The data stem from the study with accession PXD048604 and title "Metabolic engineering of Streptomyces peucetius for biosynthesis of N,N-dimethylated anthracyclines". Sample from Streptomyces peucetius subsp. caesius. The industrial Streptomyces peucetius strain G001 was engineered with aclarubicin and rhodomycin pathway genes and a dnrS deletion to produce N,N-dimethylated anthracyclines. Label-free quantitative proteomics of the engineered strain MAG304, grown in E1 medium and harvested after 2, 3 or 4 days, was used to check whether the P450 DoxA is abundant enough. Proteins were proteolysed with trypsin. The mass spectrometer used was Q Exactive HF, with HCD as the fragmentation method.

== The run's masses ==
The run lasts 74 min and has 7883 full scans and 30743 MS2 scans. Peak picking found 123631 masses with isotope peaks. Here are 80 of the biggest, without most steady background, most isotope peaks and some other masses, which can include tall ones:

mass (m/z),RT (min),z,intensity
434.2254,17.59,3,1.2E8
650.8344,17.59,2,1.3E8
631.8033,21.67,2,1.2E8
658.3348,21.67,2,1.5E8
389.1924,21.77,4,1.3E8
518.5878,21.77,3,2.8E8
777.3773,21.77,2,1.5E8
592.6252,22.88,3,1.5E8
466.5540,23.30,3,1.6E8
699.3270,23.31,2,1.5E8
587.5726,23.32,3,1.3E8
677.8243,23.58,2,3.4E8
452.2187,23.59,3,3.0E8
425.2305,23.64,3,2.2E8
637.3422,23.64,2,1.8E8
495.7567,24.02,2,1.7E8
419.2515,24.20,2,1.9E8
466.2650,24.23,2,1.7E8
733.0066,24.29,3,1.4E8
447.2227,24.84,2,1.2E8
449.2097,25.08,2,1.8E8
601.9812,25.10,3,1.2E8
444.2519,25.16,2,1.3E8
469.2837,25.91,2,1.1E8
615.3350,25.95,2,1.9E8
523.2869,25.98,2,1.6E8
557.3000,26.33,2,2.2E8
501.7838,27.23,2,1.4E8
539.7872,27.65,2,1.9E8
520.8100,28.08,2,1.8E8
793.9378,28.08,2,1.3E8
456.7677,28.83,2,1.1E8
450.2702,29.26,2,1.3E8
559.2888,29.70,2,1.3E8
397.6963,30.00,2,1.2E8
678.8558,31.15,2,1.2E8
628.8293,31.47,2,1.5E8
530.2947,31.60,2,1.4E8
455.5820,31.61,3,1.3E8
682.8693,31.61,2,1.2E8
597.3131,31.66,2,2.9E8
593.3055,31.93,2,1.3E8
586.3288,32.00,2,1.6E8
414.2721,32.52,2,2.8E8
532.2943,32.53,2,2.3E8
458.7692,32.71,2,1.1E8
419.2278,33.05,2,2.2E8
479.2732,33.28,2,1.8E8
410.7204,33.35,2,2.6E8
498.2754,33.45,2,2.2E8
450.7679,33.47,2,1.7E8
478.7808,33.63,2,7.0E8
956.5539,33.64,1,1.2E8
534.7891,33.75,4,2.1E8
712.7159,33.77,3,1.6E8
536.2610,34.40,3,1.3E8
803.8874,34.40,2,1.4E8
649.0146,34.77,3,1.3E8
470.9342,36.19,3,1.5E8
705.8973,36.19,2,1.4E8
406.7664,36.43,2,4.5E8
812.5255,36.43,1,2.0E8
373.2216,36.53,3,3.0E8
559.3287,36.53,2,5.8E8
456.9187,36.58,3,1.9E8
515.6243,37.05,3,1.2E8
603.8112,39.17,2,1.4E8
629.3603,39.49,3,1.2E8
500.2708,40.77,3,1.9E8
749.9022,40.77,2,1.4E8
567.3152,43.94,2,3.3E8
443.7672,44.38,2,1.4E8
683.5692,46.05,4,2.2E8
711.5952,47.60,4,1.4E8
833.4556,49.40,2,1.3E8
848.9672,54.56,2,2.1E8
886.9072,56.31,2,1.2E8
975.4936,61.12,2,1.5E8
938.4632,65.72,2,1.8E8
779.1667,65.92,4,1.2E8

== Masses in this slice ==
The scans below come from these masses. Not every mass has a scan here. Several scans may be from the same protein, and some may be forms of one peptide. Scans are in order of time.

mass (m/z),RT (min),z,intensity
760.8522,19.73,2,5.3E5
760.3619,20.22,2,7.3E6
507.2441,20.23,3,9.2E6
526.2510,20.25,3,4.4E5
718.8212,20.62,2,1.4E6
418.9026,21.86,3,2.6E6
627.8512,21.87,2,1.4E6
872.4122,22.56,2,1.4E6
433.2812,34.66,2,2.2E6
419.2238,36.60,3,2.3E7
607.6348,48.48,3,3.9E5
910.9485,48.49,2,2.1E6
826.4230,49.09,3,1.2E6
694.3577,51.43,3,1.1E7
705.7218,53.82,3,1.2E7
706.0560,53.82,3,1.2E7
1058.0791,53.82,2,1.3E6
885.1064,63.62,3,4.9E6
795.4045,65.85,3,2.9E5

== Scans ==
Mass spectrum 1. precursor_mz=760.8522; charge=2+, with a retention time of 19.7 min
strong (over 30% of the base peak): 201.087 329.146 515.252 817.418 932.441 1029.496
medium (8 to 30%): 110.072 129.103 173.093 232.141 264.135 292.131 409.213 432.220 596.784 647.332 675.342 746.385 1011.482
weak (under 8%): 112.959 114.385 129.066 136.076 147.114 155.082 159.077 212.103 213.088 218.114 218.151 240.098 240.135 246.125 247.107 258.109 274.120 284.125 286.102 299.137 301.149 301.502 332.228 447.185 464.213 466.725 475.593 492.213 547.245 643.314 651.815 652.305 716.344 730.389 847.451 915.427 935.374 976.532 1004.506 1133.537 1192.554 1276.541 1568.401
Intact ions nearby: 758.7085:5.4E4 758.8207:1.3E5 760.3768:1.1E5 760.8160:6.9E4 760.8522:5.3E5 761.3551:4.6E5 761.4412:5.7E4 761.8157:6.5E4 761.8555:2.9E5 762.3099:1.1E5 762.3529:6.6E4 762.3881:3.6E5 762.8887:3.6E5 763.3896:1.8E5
Peaks accounted for: {"immonium Y": 136.076, "a2": 173.093, "b2": 201.087, "int(PN(deam))": 213.088, "y2": 232.141, "int(EQ-H2O)": 240.098, "int(EQ)": 258.109, "int(QY-CO)": 264.135, "int(PN(deam)A)": 284.125, "int(QY)": 292.131, "a3": 301.149, "b3": 329.146, "y8++": 409.213, "y4": 432.220, "int(YPN(deam)A)": 447.185, "a4": 464.213, "y9++": 466.725, "b4": 492.213, "y10++": 515.252, "y5": 547.245, "y11++": 596.784, "y12-H2O++": 651.815, "y12-NH3++": 652.305, "y6": 675.342, "y7": 746.385, "y8": 817.418, "y9-NH3": 915.427, "y9": 932.441, "y10-H2O": 1011.482, "y10": 1029.496, "y11": 1192.554}
Best match: AEQYPN(deam)AAKDAEGR
Confidence in the match: 99%
Close rivals: -

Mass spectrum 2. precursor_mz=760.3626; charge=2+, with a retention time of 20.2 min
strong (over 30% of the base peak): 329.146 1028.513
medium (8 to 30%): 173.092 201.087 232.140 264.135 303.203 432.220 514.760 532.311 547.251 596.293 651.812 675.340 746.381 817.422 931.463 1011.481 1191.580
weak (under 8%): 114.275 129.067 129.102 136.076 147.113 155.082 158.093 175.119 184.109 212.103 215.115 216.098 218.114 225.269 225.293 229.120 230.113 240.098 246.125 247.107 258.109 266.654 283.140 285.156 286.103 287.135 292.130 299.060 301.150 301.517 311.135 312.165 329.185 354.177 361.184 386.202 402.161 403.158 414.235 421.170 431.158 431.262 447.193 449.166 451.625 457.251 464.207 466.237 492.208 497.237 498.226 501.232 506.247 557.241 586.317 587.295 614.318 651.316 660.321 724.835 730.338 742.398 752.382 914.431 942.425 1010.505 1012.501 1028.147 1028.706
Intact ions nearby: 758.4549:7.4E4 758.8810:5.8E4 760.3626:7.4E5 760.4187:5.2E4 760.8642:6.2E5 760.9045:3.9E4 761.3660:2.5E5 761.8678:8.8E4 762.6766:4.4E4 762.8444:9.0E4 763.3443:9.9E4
Against scan 1, the neutral mass is about 0.98 Da lighter. Recurring here: scan 1's b3, b4, y2, y4, y5, y6, y7 and y8. Moved by the same mass, divided by the ion's charge: scan 1's y9 to 931.463, y9++ to 466.237, y10 to 1028.513, y10++ to 514.760, y11 to 1191.580.
Peaks accounted for: {"immonium Y": 136.076, "y1-NH3": 158.093, "a2": 173.092, "y1": 175.119, "int(PN-CO)": 184.109, "b2": 201.087, "int(PN)": 212.103, "y2-NH3": 215.115, "int(EQ-CO)": 230.113, "y2": 232.140, "int(EQ-H2O)": 240.098, "int(EQ)": 258.109, "int(QY-CO)": 264.135, "int(PNA)": 283.140, "int(QY)": 292.130, "a3": 301.150, "b3-H2O": 311.135, "b3": 329.146, "int(PNAA)": 354.177, "y3": 361.184, "int(AAKD)": 386.202, "int(EQY)": 421.170, "y4": 432.220, "y9++": 466.237, "b4": 492.208, "y10-NH3++": 506.247, "y10++": 514.760, "y5": 547.251, "y11-H2O++": 587.295, "y11++": 596.293, "y12-H2O++": 651.316, "y12-NH3++": 651.812, "y12++": 660.321, "y6": 675.340, "y13++": 724.835, "y7": 746.381, "y8": 817.422, "y9-NH3": 914.431, "y9": 931.463, "y10-H2O": 1010.505, "y10-NH3": 1011.481, "y10": 1028.513, "y11": 1191.580}
Best match: AEQYPNAAKDAEGR
Confidence in the match: 99%
Close rivals: -

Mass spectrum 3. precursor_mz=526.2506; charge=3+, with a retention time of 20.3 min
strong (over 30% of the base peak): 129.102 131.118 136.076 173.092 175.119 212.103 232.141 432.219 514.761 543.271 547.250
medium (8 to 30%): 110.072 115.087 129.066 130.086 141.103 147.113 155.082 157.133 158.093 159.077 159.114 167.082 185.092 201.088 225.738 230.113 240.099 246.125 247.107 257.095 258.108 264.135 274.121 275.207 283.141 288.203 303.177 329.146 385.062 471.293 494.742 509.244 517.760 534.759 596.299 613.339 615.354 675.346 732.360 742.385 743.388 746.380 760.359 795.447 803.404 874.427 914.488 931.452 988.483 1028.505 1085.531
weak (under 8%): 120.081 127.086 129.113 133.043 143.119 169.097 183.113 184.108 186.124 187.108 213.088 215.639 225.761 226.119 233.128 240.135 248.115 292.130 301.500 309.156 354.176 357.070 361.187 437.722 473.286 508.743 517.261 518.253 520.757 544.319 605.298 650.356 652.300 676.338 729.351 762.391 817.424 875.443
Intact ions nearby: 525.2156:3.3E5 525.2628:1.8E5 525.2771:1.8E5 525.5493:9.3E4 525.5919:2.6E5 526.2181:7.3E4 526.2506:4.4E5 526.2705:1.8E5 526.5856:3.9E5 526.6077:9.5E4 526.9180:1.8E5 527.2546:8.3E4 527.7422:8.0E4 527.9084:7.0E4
Compared with scan 2, the neutral mass is about 57.02 Da heavier. The peaks in common include that scan's b2, b3, y1, y2, y3, y4 and y5. Moved by the same mass, divided by the ion's charge: scan 2's y6 to 732.360, y7 to 803.404, y8 to 874.427, y9 to 988.483, y9++ to 494.742.
Peaks accounted for: {"immonium R": 129.113, "immonium Y": 136.076, "y1-NH3": 158.093, "a2": 173.092, "y1": 175.119, "b2": 201.088, "y2": 232.141, "int(AEG-H2O)": 240.099, "int(AEG)": 258.108, "int(PNA)": 283.141, "b3": 329.146, "int(PNAA)": 354.176, "y3": 361.187, "y4": 432.219, "y8++": 437.722, "y9++": 494.742, "y10-NH3++": 534.759, "y10++": 543.271, "y5": 547.250, "y6": 732.360, "y7": 803.404, "y8": 874.427, "y9": 988.483, "y10": 1085.531}
Best match: AEQYPNAAK(cam)DAEGR
Confidence in the match: 60%
Close rivals: -

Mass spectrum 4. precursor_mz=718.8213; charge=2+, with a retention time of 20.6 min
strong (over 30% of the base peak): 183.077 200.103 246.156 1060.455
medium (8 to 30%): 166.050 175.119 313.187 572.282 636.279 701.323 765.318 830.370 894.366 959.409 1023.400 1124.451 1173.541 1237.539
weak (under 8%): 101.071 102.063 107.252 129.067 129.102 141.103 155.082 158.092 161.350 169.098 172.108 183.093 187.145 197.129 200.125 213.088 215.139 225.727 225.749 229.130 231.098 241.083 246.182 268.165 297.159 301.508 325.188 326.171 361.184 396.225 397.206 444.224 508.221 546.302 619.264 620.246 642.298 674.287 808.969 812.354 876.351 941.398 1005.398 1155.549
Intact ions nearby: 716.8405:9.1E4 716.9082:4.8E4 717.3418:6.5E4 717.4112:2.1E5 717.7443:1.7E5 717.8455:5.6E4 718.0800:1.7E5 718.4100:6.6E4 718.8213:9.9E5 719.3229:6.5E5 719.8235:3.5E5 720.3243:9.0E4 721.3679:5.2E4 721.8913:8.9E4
Peaks accounted for: {"immonium Q": 101.071, "y1-NH3": 158.092, "a2": 172.108, "y1": 175.119, "b2-NH3": 183.077, "int(LT-CO)": 187.145, "int(LT-H2O)": 197.129, "b2": 200.103, "int(TE-H2O)": 213.088, "int(LT)": 215.139, "y2-NH3": 229.130, "int(TE)": 231.098, "y2": 246.156, "b3": 313.187, "y3": 361.184, "b4-H2O": 396.225, "b4-NH3": 397.206, "y4-CH4SO": 444.224, "y4": 508.221, "y5-CH4SO": 572.282, "y10++": 619.264, "y5": 636.279, "y11-H2O++": 674.287, "y6-CH4SO": 701.323, "y6": 765.318, "y7-CH4SO": 830.370, "y7-H2O": 876.351, "y7": 894.366, "y8-CH4SO": 959.409, "y8-H2O": 1005.398, "y8": 1023.400, "y9-CH4SO": 1060.455, "y9": 1124.451, "y10-CH4SO": 1173.541, "y10": 1237.539}
Best match: AQLTEEEQM(ox)DAR
Confidence in the match: 99%
Close rivals: -

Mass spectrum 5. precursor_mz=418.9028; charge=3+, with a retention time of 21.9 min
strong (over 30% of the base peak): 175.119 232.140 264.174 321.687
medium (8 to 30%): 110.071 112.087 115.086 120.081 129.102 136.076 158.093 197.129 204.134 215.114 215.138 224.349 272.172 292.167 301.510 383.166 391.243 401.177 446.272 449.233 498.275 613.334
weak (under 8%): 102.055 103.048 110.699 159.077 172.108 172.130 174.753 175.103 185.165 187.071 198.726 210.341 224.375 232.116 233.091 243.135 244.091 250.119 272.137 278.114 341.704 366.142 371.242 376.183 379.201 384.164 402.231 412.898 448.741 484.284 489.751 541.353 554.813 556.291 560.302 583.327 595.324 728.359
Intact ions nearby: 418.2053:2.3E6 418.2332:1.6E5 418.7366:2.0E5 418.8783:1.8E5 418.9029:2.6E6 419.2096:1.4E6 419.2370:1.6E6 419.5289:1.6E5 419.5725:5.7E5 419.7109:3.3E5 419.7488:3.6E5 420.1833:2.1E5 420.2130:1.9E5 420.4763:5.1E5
Peaks accounted for: {"a1": 102.055, "immonium R-NH3": 112.087, "y1-NH3": 158.093, "y1": 175.119, "int(VP)": 197.129, "a2": 215.138, "b2": 243.135, "y4++": 264.174, "int(RD)": 272.137, "y2": 272.172, "y5++": 321.687, "y3": 371.242, "y6++": 379.201, "precursor-H2O+++": 412.898, "y7-NH3++": 448.741, "int(LVRD)": 484.284, "y8-NH3++": 498.275, "y9-NH3++": 554.813, "b5-H2O": 595.324, "b5": 613.334, "b6": 728.359}
Best match: ELVRDDRVPR
Confidence in the match: 99%
Close rivals: -
From: PHP domain-containing protein (OGH68_24100, A0ABY6IB51)

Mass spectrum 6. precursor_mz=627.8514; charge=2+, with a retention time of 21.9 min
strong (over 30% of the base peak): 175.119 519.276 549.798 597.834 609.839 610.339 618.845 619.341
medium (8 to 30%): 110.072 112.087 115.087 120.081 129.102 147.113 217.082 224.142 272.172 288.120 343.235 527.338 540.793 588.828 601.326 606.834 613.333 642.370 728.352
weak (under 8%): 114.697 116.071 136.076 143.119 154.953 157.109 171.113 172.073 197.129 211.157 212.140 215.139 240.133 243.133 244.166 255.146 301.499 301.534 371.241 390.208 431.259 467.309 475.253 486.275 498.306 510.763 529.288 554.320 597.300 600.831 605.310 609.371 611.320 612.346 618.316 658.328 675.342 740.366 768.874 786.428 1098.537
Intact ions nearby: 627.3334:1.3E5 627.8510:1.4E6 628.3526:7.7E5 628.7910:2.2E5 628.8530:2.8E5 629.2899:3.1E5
Same neutral mass as scan 5, in a different charge state and at about the same time. Shared peaks include scan 5's b2, b5, b6, y1, y2 and y3.
Peaks accounted for: {"immonium R-NH3": 112.087, "y1-H2O": 157.109, "y1": 175.119, "a2": 215.139, "b2": 243.133, "y2-NH3": 255.146, "y2": 272.172, "y3": 371.241, "b4": 498.306, "y4": 527.338, "b9++": 540.793, "y9-H2O++": 554.320, "b5": 613.333, "precursor-H2O++": 618.845, "precursor-NH3++": 619.341, "y5": 642.370, "b6": 728.352, "y6-NH3": 740.366}
Best match: ELVRDDRVPR
Confidence in the match: 99%
Close rivals: -
From: PHP domain-containing protein (OGH68_24100, A0ABY6IB51)

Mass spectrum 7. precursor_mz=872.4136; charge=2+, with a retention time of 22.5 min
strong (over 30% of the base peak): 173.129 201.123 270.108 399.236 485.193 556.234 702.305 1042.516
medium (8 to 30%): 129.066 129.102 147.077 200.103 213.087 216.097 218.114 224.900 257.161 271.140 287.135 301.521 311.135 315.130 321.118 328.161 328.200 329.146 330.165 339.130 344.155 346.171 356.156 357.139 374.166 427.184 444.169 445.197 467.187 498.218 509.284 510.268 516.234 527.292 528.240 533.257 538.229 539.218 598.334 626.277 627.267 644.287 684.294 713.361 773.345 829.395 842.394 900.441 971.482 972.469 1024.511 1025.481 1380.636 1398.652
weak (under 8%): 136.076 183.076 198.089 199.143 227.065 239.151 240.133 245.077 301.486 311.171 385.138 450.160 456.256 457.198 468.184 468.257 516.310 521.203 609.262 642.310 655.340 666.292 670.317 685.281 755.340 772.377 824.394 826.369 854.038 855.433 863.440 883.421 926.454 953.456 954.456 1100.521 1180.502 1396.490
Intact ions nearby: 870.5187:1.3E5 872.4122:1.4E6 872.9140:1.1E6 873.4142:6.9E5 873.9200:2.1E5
Peaks accounted for: {"y2-H2O": 129.066, "y2": 147.077, "a2": 173.129, "int(SQ-H2O)": 198.089, "y3-H2O": 200.103, "b2": 201.123, "int(PD)": 213.087, "int(SQ)": 216.097, "y3": 218.114, "int(ED-H2O)": 227.065, "int(AAP)": 240.133, "int(ED)": 245.077, "int(QK)": 257.161, "int(PDG)": 270.108, "int(GAAA)": 271.140, "int(SQA)": 287.135, "int(AAAP)": 311.171, "int(DAQ)": 315.130, "y4-H2O": 328.161, "int(AQK)": 328.200, "y4-NH3": 329.146, "b3": 330.165, "int(GSQA)": 344.155, "y4": 346.171, "int(PDGS)": 357.139, "b4-H2O": 427.184, "int(EDAQ)": 444.169, "b4": 445.197, "b5-H2O": 498.218, "b5": 516.234, "int(PDGSQA)": 556.234, "b6-H2O": 626.277, "b6-NH3": 627.267, "b6": 644.287, "y8-H2O": 684.294, "y8-NH3": 685.281, "y8": 702.305, "y9-H2O": 755.340, "b7": 772.377, "y9": 773.345, "y10-H2O": 826.369, "b8": 829.395, "b9-NH3": 883.421, "b9": 900.441, "b10-H2O": 953.456, "b10-NH3": 954.456, "b10": 971.482, "b11-H2O": 1024.511, "b11-NH3": 1025.481, "b11": 1042.516, "y13": 1100.521, "b15-H2O": 1380.636, "b15": 1398.652}
Best match: SIEDAQKGAAAPDGSQAGA
Confidence in the match: 99%
Close rivals: -

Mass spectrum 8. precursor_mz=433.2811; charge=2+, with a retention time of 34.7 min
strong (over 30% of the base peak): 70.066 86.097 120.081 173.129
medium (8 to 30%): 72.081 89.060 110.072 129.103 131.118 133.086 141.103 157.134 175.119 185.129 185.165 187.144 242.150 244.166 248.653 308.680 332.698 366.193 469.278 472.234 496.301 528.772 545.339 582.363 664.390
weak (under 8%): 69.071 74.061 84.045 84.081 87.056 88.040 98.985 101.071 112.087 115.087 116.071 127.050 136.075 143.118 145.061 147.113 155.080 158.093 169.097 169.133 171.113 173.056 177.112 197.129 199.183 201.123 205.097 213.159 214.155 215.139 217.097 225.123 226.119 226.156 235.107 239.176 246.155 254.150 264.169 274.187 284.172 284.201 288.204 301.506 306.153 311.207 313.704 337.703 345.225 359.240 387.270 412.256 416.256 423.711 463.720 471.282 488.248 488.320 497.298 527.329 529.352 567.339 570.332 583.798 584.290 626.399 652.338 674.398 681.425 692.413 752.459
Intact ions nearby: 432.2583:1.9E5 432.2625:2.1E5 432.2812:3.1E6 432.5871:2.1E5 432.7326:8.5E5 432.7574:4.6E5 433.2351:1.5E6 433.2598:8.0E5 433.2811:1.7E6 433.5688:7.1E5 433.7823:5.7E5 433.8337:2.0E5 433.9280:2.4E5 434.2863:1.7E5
Peaks accounted for: {"immonium P": 70.066, "immonium V": 72.081, "immonium K-NH3": 84.081, "immonium L/I": 86.097, "y1-H2O": 129.103, "y1": 147.113, "a2": 157.134, "b2": 185.129, "int(GPA)": 226.119, "y2-H2O": 226.156, "y2": 244.166, "y4": 412.256, "y5": 469.278, "y6": 582.363, "y7": 681.425, "y8": 752.459}
Best match: LAVLGPAPK
Confidence in the match: 99%
Close rivals: -
Likely co-fragmented peptide: GDFGTIVR [z=2] - b2 173.056, y1 175.119, y2 274.187, y3 387.270, y4 488.320, y5 545.339, y6 692.413

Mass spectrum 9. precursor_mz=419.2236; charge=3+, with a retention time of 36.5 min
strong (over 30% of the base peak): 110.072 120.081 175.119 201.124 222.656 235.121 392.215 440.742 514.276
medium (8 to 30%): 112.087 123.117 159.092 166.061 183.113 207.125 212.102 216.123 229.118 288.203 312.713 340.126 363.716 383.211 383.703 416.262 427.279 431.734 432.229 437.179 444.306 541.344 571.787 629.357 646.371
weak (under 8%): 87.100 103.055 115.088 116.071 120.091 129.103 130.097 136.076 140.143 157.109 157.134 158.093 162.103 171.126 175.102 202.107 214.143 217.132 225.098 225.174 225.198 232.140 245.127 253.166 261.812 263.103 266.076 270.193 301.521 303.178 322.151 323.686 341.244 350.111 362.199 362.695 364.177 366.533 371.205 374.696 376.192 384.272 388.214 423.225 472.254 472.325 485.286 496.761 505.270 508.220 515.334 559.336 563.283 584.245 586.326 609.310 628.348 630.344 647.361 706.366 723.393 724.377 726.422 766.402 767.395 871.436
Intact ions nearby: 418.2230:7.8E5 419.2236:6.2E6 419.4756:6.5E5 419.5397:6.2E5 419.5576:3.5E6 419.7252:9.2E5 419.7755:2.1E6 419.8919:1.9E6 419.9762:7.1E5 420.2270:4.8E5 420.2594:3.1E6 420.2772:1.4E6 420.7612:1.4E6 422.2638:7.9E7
Peaks accounted for: {"immonium H": 110.072, "immonium R-NH3": 112.087, "immonium F": 120.081, "y1-H2O": 157.109, "y1-NH3": 158.093, "y1": 175.119, "a2": 201.124, "int(PH-CO)": 207.125, "y3-NH3++": 214.143, "int(FP-CO)": 217.132, "y3++": 222.656, "int(HS)": 225.098, "b2": 229.118, "int(PH)": 235.121, "int(FP)": 245.127, "int(DF)": 263.103, "int(LR)": 270.193, "int(PHS)": 322.151, "y5++": 323.686, "int(HSD)": 340.126, "y6-H2O++": 383.211, "y6-NH3++": 383.703, "y6++": 392.215, "y3-NH3": 427.279, "y7-H2O++": 431.734, "y7-NH3++": 432.229, "int(PHSD)": 437.179, "y7++": 440.742, "y3": 444.306, "int(SDLR)": 472.254, "y8-H2O++": 505.270, "y8++": 514.276, "y4": 559.336, "y9++": 571.787, "y5-H2O": 628.348, "int(PHSDLR)": 706.366, "y6-NH3": 766.402}
Best match: LDFPHSDLRR
Confidence in the match: 99%
Close rivals: -

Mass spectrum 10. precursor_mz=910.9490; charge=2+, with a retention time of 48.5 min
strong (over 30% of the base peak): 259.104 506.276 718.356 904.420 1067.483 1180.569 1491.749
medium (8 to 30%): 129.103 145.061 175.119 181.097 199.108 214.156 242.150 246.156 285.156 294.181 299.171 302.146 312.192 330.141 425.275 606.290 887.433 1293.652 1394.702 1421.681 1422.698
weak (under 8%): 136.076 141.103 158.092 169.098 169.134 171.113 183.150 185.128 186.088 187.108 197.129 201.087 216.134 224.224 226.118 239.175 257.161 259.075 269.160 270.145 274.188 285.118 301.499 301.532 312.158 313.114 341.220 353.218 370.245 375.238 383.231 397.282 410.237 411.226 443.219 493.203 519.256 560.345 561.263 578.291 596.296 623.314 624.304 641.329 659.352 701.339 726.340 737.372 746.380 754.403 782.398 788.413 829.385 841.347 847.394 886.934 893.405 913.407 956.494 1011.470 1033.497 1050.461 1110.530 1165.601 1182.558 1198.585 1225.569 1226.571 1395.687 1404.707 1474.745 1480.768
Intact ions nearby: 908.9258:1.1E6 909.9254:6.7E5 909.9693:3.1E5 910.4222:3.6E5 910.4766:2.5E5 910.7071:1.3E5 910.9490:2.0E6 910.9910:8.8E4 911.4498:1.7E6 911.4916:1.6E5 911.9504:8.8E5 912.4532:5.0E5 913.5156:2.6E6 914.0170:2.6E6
Peaks accounted for: {"immonium Y": 136.076, "int(AP-CO)": 141.103, "b2": 145.061, "y1-NH3": 158.092, "int(AP)": 169.098, "int(PT-CO)": 171.113, "y1": 175.119, "int(PT-H2O)": 181.097, "int(NA)": 186.088, "int(PT)": 199.108, "y2-NH3": 257.161, "b3": 259.104, "int(APT)": 270.145, "y2": 274.188, "int(PTL-H2O)": 294.181, "a4": 302.146, "int(PTL)": 312.192, "b4-NH3": 313.114, "b4": 330.141, "y3": 375.238, "int(APTL)": 383.231, "int(PTLL)": 425.275, "y4": 506.276, "b7-H2O": 623.314, "b7-NH3": 624.304, "b7": 641.329, "y6": 718.356, "y13++": 746.380, "b8": 754.403, "y7-H2O": 829.385, "y7": 847.394, "y8": 904.420, "y9-NH3": 1050.461, "y9": 1067.483, "y10": 1180.569, "y11": 1293.652, "y12": 1394.702, "y13": 1491.749}
Best match: SGNAPTLLYGEPDMTVR
Confidence in the match: 99%
Close rivals: -
Likely co-fragmented peptide: LAGGVPVDVVADETTGYR [z=2] - b2 185.128, b3 242.150, b4 299.171, y6 726.340, y9 1011.470, y11 1225.569

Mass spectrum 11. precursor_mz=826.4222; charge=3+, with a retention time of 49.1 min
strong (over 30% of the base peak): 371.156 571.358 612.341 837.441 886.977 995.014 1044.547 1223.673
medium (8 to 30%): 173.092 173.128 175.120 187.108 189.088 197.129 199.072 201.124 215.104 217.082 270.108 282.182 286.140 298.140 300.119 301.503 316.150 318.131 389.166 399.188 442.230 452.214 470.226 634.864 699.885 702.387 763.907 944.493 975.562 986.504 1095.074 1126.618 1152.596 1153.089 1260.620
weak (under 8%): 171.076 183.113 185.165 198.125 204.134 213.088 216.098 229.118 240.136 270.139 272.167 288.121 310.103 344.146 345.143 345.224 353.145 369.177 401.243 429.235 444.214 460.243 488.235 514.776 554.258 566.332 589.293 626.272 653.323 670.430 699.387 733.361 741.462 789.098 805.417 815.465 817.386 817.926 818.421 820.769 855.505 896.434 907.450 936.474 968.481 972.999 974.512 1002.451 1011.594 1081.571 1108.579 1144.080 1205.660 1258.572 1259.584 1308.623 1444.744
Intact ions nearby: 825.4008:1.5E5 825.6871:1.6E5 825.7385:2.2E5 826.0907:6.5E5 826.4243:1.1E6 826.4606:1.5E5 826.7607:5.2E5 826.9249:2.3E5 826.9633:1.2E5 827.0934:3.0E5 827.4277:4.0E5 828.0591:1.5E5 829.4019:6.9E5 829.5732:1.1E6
Peaks accounted for: {"b2": 173.092, "int(TV-CO)": 173.128, "y1": 175.120, "int(TV-H2O)": 183.113, "int(DV-CO)": 187.108, "int(TD-CO)": 189.088, "int(PV)": 197.129, "int(TD-H2O)": 199.072, "int(TV)": 201.124, "int(DV)": 215.104, "int(TD)": 217.082, "b3-H2O": 270.108, "b3": 288.121, "int(DTV-H2O)": 298.140, "int(TDT-H2O)": 300.119, "int(DTV)": 316.150, "int(TDT)": 318.131, "b4-H2O": 371.156, "b4": 389.166, "a5": 460.243, "b5-H2O": 470.226, "b5": 488.235, "y10++": 566.332, "y11++": 634.864, "y12++": 699.387, "y12++ 13C": 699.885, "y13++": 763.907, "y14++": 837.441, "y15++": 886.977, "y16++": 944.493, "y9": 975.562, "y17-NH3++": 986.504, "y17++": 995.014, "y18++": 1044.547, "y19++": 1095.074, "y20-NH3++": 1144.080, "y20++": 1152.596, "y20++ 13C": 1153.089}
Best match: ATDTVTDVFEEHRPVLTGVAYR selected as M+1
Confidence in the match: 99%
Close rivals: -
From: RNA polymerase sigma-70 factor (OGH68_04890, A0ABY6I1N3)

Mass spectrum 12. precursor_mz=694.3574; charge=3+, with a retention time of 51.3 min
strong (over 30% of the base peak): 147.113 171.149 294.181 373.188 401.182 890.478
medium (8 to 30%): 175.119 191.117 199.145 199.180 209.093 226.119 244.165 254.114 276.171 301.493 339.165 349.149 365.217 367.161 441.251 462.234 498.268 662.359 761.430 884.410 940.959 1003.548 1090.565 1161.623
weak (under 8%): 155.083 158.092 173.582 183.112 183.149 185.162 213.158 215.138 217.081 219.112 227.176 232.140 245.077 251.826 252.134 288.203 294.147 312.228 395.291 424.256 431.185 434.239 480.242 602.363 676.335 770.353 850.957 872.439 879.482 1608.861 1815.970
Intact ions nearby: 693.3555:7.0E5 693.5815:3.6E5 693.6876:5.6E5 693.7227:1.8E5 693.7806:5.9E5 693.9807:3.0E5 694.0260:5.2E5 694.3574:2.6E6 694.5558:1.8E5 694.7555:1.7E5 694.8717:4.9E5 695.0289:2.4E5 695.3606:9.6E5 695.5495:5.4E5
Peaks accounted for: nothing assigned
Best match: not identified

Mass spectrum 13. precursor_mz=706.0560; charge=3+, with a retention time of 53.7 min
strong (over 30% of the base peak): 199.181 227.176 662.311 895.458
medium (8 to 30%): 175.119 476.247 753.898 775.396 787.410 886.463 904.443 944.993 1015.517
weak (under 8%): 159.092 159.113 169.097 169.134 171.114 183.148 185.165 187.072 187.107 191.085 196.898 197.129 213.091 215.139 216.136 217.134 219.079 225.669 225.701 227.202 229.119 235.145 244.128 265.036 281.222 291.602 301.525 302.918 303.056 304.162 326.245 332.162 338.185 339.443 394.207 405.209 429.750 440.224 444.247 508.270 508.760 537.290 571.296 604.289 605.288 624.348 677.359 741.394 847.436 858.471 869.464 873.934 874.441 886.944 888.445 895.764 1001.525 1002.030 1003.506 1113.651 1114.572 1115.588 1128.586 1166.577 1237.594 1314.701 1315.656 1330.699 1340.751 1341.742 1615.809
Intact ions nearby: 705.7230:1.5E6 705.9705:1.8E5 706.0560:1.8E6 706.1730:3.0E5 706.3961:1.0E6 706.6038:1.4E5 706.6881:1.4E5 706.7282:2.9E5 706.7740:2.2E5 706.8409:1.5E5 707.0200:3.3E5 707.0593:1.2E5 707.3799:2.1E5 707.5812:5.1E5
Peaks accounted for: {"int(PA)": 169.097, "int(VP-CO)": 169.134, "int(IG)": 171.114, "y1": 175.119, "int(AD)": 187.072, "int(VP)": 197.129, "a2": 199.181, "b2": 227.176, "int(VE)": 229.119, "y2": 304.162, "b3": 326.245, "y3": 405.209, "int(PADR)": 440.224, "y4": 476.247, "y5": 605.288, "int(PADRLA)": 624.348, "y6": 662.311, "y13++": 753.898, "y7": 775.396, "y16-H2O++": 886.463, "y16-NH3++": 886.944, "y16++": 895.458, "y8": 904.443, "y17++": 944.993, "y18++": 1001.525, "y18++ 13C": 1002.030, "y9": 1003.506, "y10": 1166.577, "y11": 1237.594, "b12": 1340.751}
Best match: ILVPADRLAYVEIGEATER selected as M+1
Confidence in the match: 99%
Close rivals: -

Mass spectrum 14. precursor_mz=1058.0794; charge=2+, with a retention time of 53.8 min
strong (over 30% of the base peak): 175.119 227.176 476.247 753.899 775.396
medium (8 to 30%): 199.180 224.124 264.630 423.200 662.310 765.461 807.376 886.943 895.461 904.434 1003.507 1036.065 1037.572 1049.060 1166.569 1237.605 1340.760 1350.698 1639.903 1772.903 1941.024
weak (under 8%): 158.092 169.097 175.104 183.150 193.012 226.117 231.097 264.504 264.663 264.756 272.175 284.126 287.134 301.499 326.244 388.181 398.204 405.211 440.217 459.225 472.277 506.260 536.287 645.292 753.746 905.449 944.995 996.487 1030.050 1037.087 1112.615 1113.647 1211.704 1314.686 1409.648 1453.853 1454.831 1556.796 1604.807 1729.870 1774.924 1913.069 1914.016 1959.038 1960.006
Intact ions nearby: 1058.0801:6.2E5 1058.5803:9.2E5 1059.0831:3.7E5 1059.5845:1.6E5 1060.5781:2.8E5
Peaks accounted for: {"y1-NH3": 158.092, "int(PA)": 169.097, "y1": 175.119, "a2": 199.180, "b2": 227.176, "int(TE)": 231.097, "int(PAD)": 284.126, "y2-NH3": 287.134, "b3": 326.244, "y3-NH3": 388.181, "y3": 405.211, "y4-NH3": 459.225, "y4": 476.247, "y6-NH3": 645.292, "y6": 662.310, "y13++": 753.899, "b7": 765.461, "y7": 775.396, "y16-NH3++": 886.943, "y16++": 895.461, "y8": 904.434, "y17++": 944.995, "y9": 1003.507, "y10": 1166.569, "b11": 1211.704, "y11": 1237.605, "b12": 1340.760, "y12": 1350.698, "b13": 1453.853, "y14-NH3": 1604.807, "b15": 1639.903, "b18": 1941.024}
Best match: ILVPADRLAYVEIGEATER
Confidence in the match: 99%
Close rivals: -

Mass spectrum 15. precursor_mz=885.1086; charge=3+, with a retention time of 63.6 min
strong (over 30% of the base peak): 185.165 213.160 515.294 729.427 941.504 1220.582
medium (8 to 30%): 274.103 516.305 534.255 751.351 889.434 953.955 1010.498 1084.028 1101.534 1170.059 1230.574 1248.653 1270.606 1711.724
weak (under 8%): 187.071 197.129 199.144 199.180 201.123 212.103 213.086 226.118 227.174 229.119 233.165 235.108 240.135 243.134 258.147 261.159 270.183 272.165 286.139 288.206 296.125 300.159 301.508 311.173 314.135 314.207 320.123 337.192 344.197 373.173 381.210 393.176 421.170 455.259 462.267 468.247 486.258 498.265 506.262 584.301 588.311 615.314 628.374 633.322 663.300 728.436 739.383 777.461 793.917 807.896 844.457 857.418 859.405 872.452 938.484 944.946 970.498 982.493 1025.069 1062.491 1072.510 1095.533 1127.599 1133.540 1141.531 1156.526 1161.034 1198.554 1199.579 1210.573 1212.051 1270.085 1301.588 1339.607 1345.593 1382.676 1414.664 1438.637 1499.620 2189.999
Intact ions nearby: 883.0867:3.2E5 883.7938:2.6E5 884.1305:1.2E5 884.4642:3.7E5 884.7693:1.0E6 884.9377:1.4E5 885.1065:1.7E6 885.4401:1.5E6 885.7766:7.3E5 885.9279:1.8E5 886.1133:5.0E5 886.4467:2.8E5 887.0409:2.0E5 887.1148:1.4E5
Peaks accounted for: {"a2": 185.165, "int(VT)": 201.123, "int(PD)": 213.086, "b2": 213.160, "int(FL-CO)": 233.165, "int(LE)": 243.134, "y5++": 258.147, "int(FL)": 261.159, "int(TGD)": 274.103, "int(PDT-H2O)": 296.125, "int(PDT)": 314.135, "b3": 314.207, "int(GDF)": 320.123, "int(VTGD)": 373.173, "int(TGDF)": 421.170, "b5-H2O": 468.247, "b5": 486.258, "y5-NH3": 498.265, "y5": 515.294, "b6-H2O": 615.314, "y6": 628.374, "b6": 633.322, "y7": 729.427, "y13++": 751.351, "y14++": 807.896, "y8": 844.457, "y15++": 889.434, "y9": 941.504, "y16-H2O++": 944.946, "y16++": 953.955, "y17++": 1010.498, "y18++": 1084.028, "y10": 1101.534, "y19++": 1141.531, "y20-H2O++": 1161.034, "y20++": 1170.059, "y21-NH3++": 1212.051, "y21++": 1220.582, "y11": 1230.574, "y22++": 1270.085, "y12": 1345.593}
Best match: LVTGDFLEYLRDEC(cam)PDTLPTAAR selected as M+1
Confidence in the match: 99%
Close rivals: -

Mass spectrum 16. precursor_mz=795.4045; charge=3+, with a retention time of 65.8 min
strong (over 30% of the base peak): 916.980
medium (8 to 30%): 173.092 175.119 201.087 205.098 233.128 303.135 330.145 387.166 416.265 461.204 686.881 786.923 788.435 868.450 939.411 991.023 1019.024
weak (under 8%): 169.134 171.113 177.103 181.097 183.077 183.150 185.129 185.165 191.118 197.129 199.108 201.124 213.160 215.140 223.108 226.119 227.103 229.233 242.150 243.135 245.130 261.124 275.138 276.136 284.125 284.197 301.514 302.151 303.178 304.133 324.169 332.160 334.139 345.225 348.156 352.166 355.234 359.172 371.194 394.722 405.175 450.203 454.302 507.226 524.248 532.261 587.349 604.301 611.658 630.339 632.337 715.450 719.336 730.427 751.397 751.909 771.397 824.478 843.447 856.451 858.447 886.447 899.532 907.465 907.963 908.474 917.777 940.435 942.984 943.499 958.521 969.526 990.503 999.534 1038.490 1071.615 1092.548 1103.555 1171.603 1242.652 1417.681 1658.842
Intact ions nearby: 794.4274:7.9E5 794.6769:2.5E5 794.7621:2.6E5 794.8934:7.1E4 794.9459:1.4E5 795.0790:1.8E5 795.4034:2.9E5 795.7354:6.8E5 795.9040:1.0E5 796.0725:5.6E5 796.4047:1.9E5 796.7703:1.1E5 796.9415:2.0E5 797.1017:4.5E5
Peaks accounted for: {"int(AV)": 171.113, "a2": 173.092, "y1": 175.119, "int(FG-CO)": 177.103, "b2-H2O": 183.077, "int(IA)": 185.129, "int(TL-H2O)": 197.129, "b2": 201.087, "int(FG)": 205.098, "int(TL)": 215.140, "int(PY-CO)": 233.128, "int(AAV)": 242.150, "int(EI)": 243.135, "int(FP)": 245.130, "int(PY)": 261.124, "int(AFG)": 276.136, "int(GFP)": 302.151, "b3-H2O": 330.145, "int(PYA)": 332.160, "y3": 345.225, "b3": 348.156, "int(FGF)": 352.166, "int(EAAV)": 371.194, "b4-H2O": 387.166, "y7++": 394.722, "b4": 405.175, "y4": 416.265, "int(PYAE)": 461.204, "y12++": 630.339, "y6": 632.337, "y13++": 686.881, "y14++": 751.397, "y15++": 786.923, "y7": 788.435, "y16++": 868.450, "y8-NH3": 886.447, "y17-H2O++": 907.963, "y17-NH3++": 908.474, "y17++": 916.980, "y18++": 990.503, "y19++": 1019.024, "y20++": 1092.548, "y11-NH3": 1171.603, "y12-NH3": 1242.652}
Best match: EAFGFPYAEIAATLDRSEAAVR
Confidence in the match: 99%
Close rivals: -
From: RNA polymerase sigma-70 factor (OGH68_04890, A0ABY6I1N3)

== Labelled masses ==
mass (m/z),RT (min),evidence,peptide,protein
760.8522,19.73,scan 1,AEQYPN(deam)AAKDAEGR,-
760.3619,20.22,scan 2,AEQYPNAAKDAEGR,-
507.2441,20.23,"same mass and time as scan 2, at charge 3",AEQYPNAAKDAEGR,-
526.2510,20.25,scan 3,AEQYPNAAK(cam)DAEGR (uncertain),-
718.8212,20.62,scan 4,AQLTEEEQM(ox)DAR,-
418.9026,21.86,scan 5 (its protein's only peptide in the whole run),ELVRDDRVPR,PHP domain-containing protein (A0ABY6IB51) (rests on one peptide)
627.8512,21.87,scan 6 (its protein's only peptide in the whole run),ELVRDDRVPR,PHP domain-containing protein (A0ABY6IB51) (rests on one peptide)
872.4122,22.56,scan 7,SIEDAQKGAAAPDGSQAGA,-
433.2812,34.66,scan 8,LAVLGPAPK,-
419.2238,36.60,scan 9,LDFPHSDLRR,-
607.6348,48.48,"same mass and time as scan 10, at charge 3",SGNAPTLLYGEPDMTVR,-
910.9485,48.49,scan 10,SGNAPTLLYGEPDMTVR,-
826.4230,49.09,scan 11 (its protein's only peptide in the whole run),ATDTVTDVFEEHRPVLTGVAYR selected as M+1,RNA polymerase sigma-70 factor (A0ABY6I1N3) (rests on one peptide)
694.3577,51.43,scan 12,unassigned,-
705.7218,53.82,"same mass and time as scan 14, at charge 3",ILVPADRLAYVEIGEATER,-
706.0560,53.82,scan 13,ILVPADRLAYVEIGEATER selected as M+1,-
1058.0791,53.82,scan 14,ILVPADRLAYVEIGEATER,-
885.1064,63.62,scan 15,LVTGDFLEYLRDEC(cam)PDTLPTAAR selected as M+1,-
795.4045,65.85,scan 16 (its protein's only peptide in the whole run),EAFGFPYAEIAATLDRSEAAVR,RNA polymerase sigma-70 factor (A0ABY6I1N3) (rests on one peptide)

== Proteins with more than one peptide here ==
- Scans 11 and 16: 2 peptides of RNA polymerase sigma-70 factor (OGH68_04890, A0ABY6I1N3). These scans cover residues 2-23 and 132-153 of its 297 residues.